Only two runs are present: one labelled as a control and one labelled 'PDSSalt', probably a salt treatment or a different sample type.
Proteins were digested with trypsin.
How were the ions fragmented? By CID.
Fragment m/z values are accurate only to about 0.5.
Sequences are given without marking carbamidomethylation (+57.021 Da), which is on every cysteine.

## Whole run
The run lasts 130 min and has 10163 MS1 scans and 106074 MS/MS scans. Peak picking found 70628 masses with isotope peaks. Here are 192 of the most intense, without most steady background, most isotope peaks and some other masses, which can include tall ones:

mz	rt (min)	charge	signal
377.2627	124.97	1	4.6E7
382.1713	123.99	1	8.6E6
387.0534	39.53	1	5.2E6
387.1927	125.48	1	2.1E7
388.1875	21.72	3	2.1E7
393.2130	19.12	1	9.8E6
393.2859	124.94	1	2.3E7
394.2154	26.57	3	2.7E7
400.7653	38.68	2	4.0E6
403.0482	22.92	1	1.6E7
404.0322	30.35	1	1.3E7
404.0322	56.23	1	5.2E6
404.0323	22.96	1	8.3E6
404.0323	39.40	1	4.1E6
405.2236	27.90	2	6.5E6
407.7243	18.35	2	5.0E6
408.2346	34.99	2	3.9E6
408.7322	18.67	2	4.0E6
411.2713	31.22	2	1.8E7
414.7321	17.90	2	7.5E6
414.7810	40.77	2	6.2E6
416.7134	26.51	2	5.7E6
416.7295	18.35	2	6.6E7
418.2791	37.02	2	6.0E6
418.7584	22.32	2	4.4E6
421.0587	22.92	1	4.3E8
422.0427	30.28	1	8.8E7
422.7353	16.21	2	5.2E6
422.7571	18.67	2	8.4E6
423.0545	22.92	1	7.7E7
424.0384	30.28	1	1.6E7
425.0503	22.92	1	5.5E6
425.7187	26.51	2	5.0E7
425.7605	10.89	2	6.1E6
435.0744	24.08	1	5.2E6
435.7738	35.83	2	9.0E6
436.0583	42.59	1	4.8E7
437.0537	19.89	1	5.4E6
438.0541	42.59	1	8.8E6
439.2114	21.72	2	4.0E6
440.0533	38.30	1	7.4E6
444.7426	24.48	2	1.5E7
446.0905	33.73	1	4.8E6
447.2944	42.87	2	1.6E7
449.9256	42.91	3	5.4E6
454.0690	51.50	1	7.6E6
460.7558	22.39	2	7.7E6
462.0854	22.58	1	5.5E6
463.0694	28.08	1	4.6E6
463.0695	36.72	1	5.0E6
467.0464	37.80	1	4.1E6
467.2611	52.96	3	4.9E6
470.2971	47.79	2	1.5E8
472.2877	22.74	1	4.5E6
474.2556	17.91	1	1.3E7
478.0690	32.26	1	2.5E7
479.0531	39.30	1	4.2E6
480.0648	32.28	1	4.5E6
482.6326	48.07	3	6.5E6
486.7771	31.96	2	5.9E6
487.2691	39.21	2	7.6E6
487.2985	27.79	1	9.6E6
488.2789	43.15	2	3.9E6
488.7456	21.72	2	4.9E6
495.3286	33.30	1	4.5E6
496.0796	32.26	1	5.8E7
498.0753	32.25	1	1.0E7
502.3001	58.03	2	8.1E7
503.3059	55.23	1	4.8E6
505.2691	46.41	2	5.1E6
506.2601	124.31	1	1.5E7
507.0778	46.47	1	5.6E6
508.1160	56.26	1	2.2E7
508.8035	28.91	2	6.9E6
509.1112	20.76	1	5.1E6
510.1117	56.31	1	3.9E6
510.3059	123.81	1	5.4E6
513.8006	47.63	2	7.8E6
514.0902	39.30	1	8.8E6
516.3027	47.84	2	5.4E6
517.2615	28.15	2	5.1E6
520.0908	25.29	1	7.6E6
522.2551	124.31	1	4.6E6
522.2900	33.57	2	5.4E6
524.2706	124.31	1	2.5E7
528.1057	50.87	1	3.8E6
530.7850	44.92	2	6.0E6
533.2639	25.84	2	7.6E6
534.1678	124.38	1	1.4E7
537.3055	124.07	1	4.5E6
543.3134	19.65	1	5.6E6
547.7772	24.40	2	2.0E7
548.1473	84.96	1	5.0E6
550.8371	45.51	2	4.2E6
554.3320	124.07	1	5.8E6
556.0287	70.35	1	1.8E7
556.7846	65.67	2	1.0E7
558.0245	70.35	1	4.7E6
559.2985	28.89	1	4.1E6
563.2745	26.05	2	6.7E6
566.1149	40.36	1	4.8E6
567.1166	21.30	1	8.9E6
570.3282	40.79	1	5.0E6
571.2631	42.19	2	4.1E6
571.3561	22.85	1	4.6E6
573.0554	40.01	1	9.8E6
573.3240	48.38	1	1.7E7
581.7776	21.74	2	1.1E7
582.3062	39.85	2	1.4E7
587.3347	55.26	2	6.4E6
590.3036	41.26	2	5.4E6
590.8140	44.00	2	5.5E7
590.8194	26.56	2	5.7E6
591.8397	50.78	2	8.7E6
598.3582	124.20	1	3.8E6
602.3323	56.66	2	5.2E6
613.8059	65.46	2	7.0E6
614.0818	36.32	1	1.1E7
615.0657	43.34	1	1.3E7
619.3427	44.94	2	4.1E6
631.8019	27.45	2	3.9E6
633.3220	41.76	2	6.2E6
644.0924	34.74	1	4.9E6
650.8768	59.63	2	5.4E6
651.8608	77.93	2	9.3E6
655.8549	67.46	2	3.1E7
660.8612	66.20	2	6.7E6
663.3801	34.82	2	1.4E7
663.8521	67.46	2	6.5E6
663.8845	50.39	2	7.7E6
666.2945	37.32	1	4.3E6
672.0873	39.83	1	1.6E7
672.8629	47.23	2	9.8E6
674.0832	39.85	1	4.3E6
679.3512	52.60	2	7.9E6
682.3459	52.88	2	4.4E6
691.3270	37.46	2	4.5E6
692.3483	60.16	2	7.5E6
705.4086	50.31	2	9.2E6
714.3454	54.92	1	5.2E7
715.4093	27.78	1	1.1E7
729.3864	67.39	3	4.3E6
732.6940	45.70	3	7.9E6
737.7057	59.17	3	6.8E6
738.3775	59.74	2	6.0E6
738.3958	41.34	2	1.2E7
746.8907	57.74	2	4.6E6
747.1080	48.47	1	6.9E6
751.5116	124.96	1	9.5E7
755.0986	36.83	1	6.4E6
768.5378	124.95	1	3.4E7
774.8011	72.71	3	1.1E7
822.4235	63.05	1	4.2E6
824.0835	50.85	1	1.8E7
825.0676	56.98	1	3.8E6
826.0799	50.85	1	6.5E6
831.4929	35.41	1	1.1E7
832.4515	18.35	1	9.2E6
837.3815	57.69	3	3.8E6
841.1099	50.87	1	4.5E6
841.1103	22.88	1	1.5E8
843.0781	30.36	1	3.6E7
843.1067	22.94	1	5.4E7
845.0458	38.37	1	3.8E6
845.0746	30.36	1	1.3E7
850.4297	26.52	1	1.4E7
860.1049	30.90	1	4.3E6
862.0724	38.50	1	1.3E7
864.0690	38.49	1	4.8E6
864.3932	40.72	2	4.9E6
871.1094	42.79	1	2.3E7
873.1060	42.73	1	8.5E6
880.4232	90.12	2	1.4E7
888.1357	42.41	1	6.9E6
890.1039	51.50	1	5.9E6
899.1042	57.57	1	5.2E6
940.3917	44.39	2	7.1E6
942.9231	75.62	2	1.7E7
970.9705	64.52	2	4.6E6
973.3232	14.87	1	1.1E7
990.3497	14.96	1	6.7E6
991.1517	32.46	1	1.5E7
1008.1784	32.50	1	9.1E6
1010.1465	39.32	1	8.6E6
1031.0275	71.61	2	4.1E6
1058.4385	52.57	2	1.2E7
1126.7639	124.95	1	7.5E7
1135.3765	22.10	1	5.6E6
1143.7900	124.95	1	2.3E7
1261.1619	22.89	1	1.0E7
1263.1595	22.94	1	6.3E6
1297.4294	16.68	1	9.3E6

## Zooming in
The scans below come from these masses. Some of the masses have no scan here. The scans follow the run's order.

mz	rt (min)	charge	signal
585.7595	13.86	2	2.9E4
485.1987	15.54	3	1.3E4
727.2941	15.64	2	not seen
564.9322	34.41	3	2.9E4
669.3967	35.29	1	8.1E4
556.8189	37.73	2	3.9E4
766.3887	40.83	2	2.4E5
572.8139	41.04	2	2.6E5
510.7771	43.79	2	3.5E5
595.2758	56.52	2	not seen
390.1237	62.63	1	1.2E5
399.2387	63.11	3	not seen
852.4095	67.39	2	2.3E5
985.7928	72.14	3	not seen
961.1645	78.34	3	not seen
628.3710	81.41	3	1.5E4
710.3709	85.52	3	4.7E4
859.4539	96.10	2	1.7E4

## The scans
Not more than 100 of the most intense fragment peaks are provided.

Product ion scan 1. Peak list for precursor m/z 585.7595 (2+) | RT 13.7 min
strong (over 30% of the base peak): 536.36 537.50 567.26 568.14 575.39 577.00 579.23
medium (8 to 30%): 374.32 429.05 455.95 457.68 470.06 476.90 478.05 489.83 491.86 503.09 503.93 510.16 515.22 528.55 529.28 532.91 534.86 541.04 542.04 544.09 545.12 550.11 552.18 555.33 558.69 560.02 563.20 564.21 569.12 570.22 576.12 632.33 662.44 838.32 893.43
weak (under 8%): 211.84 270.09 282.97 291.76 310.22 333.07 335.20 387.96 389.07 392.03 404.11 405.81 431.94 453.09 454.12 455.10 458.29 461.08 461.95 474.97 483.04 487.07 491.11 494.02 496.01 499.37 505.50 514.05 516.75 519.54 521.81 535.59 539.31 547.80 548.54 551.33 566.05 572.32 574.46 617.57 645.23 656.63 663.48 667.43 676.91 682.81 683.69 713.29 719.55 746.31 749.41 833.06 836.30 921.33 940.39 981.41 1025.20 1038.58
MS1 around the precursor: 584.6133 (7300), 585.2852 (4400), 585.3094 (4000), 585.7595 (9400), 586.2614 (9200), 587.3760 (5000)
Match: GGYGSSSGGGATGR
Confidence: 99%
Peak labels: prec-H2O++ (577.00) | y7+ (575.39) | y11+ (893.43) | y8+ (662.44) | b11+ (838.32) | b4+ (335.20) | y12-H2O+ (1038.58) | y8+ isotope (663.48)

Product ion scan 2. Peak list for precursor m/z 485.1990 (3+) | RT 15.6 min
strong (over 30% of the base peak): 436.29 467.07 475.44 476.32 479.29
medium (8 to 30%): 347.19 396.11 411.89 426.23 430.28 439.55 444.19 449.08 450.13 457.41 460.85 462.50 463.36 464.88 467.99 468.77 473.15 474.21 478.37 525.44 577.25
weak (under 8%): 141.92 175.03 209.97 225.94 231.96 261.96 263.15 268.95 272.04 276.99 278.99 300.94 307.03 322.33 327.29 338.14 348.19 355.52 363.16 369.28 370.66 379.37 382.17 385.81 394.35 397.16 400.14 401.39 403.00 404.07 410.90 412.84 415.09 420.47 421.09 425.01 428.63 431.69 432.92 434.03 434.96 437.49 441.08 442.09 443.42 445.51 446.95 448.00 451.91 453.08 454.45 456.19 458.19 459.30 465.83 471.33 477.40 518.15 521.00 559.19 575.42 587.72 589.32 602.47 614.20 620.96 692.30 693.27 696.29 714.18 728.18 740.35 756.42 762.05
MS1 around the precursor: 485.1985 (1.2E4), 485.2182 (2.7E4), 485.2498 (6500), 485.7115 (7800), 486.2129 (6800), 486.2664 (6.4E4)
Match: HGSDSETYDTEGR
Confidence: 95%
Peak labels: prec-H2O+++ (479.29) | b8-H2O++ (430.28) | y4-H2O+ (444.19) | y5+ (577.25) | b8++ (439.55) | b7+ (714.18) | y1+ (175.03) | y6+ (740.35)

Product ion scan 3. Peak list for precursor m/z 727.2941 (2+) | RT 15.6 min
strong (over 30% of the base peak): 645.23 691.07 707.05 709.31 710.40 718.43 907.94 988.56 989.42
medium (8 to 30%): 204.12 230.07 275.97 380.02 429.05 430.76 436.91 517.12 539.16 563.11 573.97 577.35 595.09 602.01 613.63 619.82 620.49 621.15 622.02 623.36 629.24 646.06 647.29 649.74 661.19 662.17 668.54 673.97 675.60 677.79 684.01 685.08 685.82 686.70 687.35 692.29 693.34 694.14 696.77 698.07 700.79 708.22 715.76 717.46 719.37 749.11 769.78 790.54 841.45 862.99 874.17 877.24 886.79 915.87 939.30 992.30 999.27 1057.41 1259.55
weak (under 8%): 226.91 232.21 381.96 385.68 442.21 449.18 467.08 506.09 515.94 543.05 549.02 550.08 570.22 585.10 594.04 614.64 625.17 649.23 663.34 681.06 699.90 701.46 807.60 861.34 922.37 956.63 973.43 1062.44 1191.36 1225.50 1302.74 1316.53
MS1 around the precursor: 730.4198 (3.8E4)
Match: HGSDSETYDTEGR
Confidence: 90%
Peak labels: prec-H2O++ (718.43) | b9+ (992.30) | y9+ (1057.41) | b6-H2O+ (595.09) | y11+ (1259.55) | y7+ (841.45) | y5+ (577.35) | b8+ (877.24) | y12+ (1316.53) | y2+ (232.21)

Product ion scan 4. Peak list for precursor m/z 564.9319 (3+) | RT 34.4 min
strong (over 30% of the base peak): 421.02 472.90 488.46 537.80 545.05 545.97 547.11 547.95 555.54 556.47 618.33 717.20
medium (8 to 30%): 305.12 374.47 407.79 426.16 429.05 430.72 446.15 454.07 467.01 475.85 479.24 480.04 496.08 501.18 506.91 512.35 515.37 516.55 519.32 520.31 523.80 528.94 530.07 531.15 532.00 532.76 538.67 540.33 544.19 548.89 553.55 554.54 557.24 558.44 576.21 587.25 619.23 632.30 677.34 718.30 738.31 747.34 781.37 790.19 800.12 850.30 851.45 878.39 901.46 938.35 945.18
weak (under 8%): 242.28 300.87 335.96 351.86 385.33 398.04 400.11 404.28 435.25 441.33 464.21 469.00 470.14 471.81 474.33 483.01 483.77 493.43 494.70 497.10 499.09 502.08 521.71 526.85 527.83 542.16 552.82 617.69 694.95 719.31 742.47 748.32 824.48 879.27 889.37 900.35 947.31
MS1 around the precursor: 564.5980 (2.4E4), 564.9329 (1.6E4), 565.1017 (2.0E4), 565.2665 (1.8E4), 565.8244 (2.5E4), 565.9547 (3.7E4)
Match: KSDAEDAPMEVDVSAK selected as M+1
Confidence: 99%
Peak labels: y9++ (488.46) | y6+ (618.33) | b10++ (537.80) | b9++ (472.90) | b7+ (717.20) | b8++ (407.79) | b11++ (587.25) | y5+ (519.32) | y7+ (747.34) | y6+ isotope (619.23) | y10++ (523.80) | y8+ (878.39) | y3+ (305.12) | y4+ (404.28) | y7+ isotope (748.32) | y8+ isotope (879.27)

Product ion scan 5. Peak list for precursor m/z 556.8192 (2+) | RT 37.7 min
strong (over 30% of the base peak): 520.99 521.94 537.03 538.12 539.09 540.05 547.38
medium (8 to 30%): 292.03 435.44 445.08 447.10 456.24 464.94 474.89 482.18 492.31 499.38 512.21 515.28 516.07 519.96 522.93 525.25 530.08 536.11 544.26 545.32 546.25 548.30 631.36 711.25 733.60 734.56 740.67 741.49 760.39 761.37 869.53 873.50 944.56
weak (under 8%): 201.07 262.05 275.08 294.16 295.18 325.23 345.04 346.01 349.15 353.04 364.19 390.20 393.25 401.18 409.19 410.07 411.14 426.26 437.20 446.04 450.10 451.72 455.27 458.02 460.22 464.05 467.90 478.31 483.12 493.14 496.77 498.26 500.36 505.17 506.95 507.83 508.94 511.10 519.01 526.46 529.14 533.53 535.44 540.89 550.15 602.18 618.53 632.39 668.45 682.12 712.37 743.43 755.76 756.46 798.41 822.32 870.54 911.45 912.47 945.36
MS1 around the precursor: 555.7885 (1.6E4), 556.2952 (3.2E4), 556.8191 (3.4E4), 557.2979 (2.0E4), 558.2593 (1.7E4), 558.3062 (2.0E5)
Match: APAIESVGLQK
Confidence: 99%
Peak labels: prec-H2O++ (547.38) | y7+ (760.39) | y4+ (445.08) | y6+ (631.36) | y9+ (944.56) | y7+ isotope (761.37) | y5+ (544.26) | b5+ (482.18) | y8+ (873.50) | a4+ (325.23) | y6+ isotope (632.39) | y2+ (275.08) | b7+ (668.45)

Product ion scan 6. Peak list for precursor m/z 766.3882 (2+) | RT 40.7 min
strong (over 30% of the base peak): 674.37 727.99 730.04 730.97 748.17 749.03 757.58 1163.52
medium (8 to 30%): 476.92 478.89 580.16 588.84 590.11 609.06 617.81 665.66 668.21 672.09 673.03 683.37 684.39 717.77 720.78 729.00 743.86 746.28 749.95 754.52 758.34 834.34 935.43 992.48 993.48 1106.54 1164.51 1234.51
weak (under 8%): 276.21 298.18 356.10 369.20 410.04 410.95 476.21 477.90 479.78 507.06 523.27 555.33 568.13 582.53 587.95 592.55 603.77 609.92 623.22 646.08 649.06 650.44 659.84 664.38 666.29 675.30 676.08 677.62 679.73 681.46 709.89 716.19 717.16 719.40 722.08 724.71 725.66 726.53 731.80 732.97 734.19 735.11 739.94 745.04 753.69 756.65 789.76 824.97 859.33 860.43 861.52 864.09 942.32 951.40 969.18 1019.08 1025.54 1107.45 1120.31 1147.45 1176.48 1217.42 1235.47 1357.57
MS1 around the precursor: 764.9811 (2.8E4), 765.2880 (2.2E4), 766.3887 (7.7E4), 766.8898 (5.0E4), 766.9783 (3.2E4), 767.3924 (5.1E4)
Match: LAIAGNGTDENSLTR
Confidence: 99%
Peak labels: prec-H2O++ (757.58) | y13++ (674.37) | y11+ (1163.52) | y9+ (992.48) | y12+ (1234.51) | y12++ (617.81) | y11+ isotope (1164.51) | y7+ (834.34) | y10+ (1106.54) | y9+ isotope (993.48) | y8+ (935.43) | y5+ (590.11) | b7-NH3+ (580.16) | b4+ (369.20) | y4+ (476.21) | b6-NH3+ (523.27) | y10+ isotope (1107.45) | b14+ (1357.57) | b3+ (298.18) | y12+ isotope (1235.47) | y6+ (719.40) | b8-NH3+ (681.46) | b10+ (942.32) | y2+ (276.21)

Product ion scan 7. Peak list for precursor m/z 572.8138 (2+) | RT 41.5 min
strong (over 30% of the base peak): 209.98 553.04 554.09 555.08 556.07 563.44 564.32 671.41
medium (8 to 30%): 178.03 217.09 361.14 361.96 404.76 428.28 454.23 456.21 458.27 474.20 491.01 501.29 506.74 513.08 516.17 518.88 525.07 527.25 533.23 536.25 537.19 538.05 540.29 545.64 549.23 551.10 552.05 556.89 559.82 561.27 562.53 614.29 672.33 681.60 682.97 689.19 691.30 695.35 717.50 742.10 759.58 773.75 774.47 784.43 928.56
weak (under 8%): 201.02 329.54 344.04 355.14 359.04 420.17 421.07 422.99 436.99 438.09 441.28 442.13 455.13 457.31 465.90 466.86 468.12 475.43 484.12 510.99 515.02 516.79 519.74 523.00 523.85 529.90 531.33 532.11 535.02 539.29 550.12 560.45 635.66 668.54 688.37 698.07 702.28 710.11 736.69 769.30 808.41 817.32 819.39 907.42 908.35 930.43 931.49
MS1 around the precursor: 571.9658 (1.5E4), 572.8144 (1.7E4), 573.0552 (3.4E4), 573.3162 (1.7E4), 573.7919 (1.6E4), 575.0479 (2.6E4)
Match: SEGSLGSVPALK
Confidence: 98%
Peak labels: prec-H2O++ (563.44) | y7+ (671.41) | y4+ (428.28) | b5-H2O+ (456.21) | y5+ (527.25) | b8+ (717.50) | y8+ (784.43) | y6+ (614.29) | y10+ (928.56) | b4+ (361.14) | y7+ isotope (672.33) | b5+ (474.20) | b2+ (217.09) | b5-H2O+ isotope (457.31) | b6+ (531.33)

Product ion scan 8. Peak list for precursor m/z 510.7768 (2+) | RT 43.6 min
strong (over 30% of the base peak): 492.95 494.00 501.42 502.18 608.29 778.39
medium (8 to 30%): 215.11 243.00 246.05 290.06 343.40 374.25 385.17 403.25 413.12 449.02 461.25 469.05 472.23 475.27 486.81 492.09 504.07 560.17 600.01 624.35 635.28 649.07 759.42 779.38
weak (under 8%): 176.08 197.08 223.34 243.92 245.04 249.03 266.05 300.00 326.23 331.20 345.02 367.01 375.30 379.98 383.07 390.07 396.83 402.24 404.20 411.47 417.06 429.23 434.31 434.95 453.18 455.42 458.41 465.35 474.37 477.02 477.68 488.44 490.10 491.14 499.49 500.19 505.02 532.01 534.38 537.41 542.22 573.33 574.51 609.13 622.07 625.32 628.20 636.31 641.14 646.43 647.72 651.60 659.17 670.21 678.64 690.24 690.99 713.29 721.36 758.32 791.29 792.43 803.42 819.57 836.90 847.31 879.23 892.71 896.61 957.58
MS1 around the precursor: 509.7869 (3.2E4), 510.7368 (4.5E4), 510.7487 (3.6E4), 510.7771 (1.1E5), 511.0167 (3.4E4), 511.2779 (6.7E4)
Match: LEGLFSQAR
Confidence: 99%
Peak labels: prec-H2O++ (501.42) | y7+ (778.39) | y5+ (608.29) | y4+ (461.25) | b2+ (243.00) | y7+ isotope (779.38) | a4+ (385.17) | y2+ (246.05) | b5+ (560.17) | b4+ (413.12) | a2+ (215.11) | y3+ (374.25) | y6+ (721.36) | b7-NH3+ (758.32) | b3+ (300.00) | y5+ isotope (609.13) | b5-H2O+ (542.22)

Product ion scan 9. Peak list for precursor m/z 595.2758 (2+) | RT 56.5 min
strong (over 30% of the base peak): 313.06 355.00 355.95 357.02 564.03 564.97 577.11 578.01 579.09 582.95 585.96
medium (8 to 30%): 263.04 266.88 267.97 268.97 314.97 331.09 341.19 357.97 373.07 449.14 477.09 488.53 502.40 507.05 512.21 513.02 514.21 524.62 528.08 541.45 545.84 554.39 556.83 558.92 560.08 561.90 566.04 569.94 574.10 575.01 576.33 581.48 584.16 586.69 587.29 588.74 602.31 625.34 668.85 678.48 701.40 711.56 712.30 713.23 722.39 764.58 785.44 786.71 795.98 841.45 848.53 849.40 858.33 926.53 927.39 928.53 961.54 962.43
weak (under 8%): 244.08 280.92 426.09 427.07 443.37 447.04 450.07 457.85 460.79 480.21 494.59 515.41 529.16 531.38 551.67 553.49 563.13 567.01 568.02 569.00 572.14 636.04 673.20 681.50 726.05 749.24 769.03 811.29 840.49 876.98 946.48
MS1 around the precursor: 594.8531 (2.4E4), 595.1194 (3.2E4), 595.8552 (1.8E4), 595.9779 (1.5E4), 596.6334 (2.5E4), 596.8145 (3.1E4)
Match: DFDVSLSYDK selected as M+1
Confidence: 98%
Peak labels: y6++ (357.02) | prec-H2O++ (585.96) | y5++ (313.06) | b5+ (564.03) | y6+ (712.30) | y8+ (926.53) | b4+ (477.09) | y4+ (512.21) | b2+ (263.04) | a4+ (449.14) | y5+ (625.34) | y7+ (811.29) | y2-H2O+ (244.08)

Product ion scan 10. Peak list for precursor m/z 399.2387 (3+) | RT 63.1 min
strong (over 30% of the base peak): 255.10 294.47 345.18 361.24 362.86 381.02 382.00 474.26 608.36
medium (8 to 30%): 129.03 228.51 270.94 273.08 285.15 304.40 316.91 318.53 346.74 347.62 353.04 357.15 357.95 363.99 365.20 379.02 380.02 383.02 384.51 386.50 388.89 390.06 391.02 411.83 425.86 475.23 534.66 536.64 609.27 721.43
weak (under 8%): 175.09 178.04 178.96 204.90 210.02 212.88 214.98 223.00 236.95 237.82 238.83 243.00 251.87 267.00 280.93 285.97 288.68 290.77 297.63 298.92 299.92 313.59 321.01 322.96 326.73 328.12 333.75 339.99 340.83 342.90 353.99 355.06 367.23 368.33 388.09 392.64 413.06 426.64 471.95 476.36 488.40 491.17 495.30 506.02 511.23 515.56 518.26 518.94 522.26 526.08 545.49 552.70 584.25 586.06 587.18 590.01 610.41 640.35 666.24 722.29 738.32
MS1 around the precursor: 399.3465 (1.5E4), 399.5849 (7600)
Match: FHIPLIEGLR selected as M+1
Confidence: 99%
Peak labels: y4+ (474.26) | b6++ (361.24) | y5++ (294.47) | b5+ (608.36) | y3+ (345.18) | b7++ (425.86) | b6+ (721.43) | y4+ isotope (475.23) | b2+ (285.15) | b6+ isotope (722.29) | y1+ (175.09) | b4+ (495.30)

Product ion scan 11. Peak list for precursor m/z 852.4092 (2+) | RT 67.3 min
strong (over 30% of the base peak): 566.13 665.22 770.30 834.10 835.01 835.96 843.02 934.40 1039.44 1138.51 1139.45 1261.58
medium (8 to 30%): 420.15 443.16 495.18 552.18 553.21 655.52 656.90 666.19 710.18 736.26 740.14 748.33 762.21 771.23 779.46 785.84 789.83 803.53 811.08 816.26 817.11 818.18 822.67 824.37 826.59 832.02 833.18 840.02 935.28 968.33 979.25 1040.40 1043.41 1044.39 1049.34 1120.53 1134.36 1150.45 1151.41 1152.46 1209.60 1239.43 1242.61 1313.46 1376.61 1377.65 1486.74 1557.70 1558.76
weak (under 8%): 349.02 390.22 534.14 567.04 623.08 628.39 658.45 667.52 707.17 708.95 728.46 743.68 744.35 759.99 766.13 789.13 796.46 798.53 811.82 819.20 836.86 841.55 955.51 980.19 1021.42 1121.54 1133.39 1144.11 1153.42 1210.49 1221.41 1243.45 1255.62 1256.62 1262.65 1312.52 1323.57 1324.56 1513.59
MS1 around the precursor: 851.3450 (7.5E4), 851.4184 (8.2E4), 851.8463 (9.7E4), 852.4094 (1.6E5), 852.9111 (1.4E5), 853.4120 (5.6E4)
Match: ITIDPDDPTAVANYAQ
Confidence: 99%
Peak labels: b11+ (1138.51) | y5+ (566.13) | y6+ (665.22) | b7+ (770.30) | prec-H2O++ (843.02) | b10+ (1039.44) | y12+ (1261.58) | y9+ (934.40) | b11+ isotope (1139.45) | y13+ (1376.61) | b15+ (1557.70) | b11-H2O+ (1120.53) | b12+ (1209.60) | b4+ (443.16) | b7+ isotope (771.23) | b14+ (1486.74) | y6+ isotope (666.19) | b15+ isotope (1558.76) | y10+ (1049.34) | b10+ isotope (1040.40) | y4+ (495.18) | y13+ isotope (1377.65) | b9+ (968.33) | y9+ isotope (935.28) | y7+ (736.26) | b12+ isotope (1210.49) | b13+ (1323.57) | y5+ isotope (567.04) | b10-H2O+ (1021.42) | b11-H2O+ isotope (1121.54) | y12+ isotope (1262.65) | b13+ isotope (1324.56)

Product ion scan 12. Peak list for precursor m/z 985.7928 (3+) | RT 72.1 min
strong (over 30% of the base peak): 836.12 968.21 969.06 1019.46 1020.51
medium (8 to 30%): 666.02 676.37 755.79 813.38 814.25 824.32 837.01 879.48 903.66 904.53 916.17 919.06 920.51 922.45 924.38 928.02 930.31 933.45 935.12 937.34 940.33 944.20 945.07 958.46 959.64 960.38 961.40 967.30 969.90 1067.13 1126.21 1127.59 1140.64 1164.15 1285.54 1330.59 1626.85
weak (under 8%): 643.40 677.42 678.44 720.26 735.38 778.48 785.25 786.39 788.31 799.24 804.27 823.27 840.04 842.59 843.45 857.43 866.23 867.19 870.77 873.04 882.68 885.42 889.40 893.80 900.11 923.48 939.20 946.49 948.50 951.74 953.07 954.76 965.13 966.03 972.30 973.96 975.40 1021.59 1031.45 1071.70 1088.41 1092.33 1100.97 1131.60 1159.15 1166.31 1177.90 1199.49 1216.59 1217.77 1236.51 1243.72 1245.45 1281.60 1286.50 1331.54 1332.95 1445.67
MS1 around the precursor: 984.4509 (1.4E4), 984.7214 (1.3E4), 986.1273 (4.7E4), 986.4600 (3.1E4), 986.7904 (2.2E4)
Match: GGQDEAARPDGSGSPGADPDVPVFPFWAR
Confidence: 99%
Peak labels: b21++ (969.06) | y8+ (1019.46) | y15++ (836.12) | y8+ isotope (1020.51) | y5+ (676.37) | b14+ (1285.54) | y11+ (1330.59) | b23++ (1067.13) | b24++ (1140.64) | b18++ (813.38) | y22++ (1164.15) | y7+ (922.45) | y11++ (666.02) | y16++ (879.48) | b17++ (755.79) | y7+ isotope (923.48) | b8+ (785.25) | b14+ isotope (1286.50) | b14++ (643.40) | y12+ (1445.67) | y11+ isotope (1331.54) | y5+ isotope (677.42) | b16++ (720.26) | y10-NH3+ (1216.59)

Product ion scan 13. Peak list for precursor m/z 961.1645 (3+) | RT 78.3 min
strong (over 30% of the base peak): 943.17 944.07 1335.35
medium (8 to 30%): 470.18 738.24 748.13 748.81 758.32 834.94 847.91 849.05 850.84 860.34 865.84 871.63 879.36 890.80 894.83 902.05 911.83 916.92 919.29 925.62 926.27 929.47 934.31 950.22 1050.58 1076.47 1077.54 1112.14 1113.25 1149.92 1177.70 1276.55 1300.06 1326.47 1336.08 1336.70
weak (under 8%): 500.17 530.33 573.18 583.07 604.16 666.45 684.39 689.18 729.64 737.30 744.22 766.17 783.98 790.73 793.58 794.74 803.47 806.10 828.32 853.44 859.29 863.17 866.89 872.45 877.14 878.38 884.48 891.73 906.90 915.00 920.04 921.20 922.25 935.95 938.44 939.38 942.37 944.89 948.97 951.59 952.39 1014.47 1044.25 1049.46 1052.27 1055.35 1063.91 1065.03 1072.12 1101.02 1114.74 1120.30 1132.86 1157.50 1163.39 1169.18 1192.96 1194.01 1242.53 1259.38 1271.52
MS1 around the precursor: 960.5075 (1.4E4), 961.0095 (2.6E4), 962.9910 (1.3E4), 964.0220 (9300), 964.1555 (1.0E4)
Match: IVADEMNNYLLFEHTLQIAPVPPEK
Confidence: 99%
Peak labels: y23++ (1335.35) | y20++ (1177.70) | y22++ (1300.06) | y15++ (860.34) | b9+ (1050.58) | y23+++ (890.80) | y4+ (470.18) | y19++ (1112.14) | b11+ (1276.55) | y16++ (916.92) | y7+ (737.30) | y14++ (803.47) | y6+ (666.45)

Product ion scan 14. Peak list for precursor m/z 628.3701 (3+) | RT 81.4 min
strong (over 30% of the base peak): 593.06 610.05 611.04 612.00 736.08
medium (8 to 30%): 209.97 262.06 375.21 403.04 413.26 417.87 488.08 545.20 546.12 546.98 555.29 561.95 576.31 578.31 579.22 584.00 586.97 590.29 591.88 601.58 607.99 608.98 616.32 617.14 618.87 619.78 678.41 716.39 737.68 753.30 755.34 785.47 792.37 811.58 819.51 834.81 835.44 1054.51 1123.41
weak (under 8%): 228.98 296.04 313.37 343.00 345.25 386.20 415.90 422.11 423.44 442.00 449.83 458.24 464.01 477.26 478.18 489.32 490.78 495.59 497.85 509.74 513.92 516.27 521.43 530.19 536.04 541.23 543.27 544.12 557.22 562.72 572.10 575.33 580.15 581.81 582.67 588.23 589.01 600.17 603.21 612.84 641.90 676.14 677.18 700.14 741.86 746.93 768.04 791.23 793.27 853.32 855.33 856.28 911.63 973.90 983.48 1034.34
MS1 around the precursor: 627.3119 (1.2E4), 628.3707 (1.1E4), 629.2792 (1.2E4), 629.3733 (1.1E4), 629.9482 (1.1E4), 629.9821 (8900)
Match: ITVVPPGKDFIDIILSR
Confidence: 99%
Peak labels: y10++ (610.05) | y13++ (736.08) | b15++ or y7-H2O+ (811.58) | y6+ (716.39) | b4+ (413.26) | y5+ or y10-H2O++ (601.58) | y14++ (785.47) | b14++ (755.34) | y15++ (835.44) | y3+ (375.21) | b10+ (1054.51) | b8+ (792.37) | y2+ (262.06) | b12++ (641.90)

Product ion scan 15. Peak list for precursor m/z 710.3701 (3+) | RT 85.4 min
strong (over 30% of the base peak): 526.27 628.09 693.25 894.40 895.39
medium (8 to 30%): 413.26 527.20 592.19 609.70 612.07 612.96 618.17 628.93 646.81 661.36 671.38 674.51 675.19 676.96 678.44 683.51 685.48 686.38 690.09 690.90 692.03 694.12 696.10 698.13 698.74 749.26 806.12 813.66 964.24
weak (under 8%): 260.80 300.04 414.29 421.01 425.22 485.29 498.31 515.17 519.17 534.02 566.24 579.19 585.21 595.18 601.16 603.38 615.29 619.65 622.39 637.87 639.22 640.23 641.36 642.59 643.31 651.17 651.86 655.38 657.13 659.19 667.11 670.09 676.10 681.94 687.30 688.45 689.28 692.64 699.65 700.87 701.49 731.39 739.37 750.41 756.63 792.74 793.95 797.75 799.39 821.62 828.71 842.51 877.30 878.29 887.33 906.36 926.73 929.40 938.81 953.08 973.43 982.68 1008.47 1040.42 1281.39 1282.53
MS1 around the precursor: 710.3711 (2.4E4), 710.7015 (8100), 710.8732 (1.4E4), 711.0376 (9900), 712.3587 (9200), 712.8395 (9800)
Match: LADGAVLVVDAAEGVMVNTER
Confidence: 90%
Peak labels: b15++ (690.90) | y5+ (618.17) | y6+ (749.26) | y13++ (696.10) | b17++ (806.12) | y4+ (519.17) | b7+ (640.23) | b3+ (300.04) | y20++ (1008.47) | b8+ (739.37) | y6+ isotope (750.41)

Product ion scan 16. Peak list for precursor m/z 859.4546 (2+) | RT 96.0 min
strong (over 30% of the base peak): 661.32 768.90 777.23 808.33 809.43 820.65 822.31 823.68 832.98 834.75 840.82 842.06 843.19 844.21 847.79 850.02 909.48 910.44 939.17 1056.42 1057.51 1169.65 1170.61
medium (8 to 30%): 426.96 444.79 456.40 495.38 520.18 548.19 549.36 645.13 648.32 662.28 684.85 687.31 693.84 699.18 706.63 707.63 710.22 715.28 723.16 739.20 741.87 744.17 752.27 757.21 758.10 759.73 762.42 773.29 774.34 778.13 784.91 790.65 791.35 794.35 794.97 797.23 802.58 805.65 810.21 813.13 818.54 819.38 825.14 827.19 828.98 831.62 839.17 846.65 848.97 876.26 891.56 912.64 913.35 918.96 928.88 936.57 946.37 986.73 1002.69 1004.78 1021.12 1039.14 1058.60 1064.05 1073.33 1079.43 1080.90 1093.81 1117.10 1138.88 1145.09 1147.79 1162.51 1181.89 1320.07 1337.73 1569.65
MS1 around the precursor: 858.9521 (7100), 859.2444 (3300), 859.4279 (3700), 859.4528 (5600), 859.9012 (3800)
Match: VFDSVLFPIFDYVR selected as M+1
Confidence: 80%
Not ruled out: something else (confidence 20%)
Peak labels: y7+ (909.48) | y13++ (809.43) | y7+ isotope (910.44) | y8+ (1056.42) | prec-H2O++ (850.02) | b6+ (661.32) | b7+ (808.33) | y9+ (1169.65) | b5+ (548.19) | b6+ isotope (662.28) | y5+ (699.18) | y6-H2O+ (794.35) | y11-H2O+ (1337.73)

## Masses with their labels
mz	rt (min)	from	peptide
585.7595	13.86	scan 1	GGYGSSSGGGATGR
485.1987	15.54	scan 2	HGSDSETYDTEGR
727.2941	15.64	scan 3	HGSDSETYDTEGR
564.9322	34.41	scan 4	KSDAEDAPMEVDVSAK selected as M+1
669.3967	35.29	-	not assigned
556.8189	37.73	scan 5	APAIESVGLQK
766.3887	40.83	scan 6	LAIAGNGTDENSLTR
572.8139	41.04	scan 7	SEGSLGSVPALK
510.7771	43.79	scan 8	LEGLFSQAR
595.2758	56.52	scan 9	DFDVSLSYDK selected as M+1
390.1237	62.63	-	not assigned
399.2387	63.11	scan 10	FHIPLIEGLR selected as M+1
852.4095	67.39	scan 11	ITIDPDDPTAVANYAQ
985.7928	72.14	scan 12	GGQDEAARPDGSGSPGADPDVPVFPFWAR
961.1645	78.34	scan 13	IVADEMNNYLLFEHTLQIAPVPPEK
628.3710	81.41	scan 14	ITVVPPGKDFIDIILSR
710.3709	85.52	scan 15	LADGAVLVVDAAEGVMVNTER
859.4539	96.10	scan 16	VFDSVLFPIFDYVR selected as M+1 (uncertain)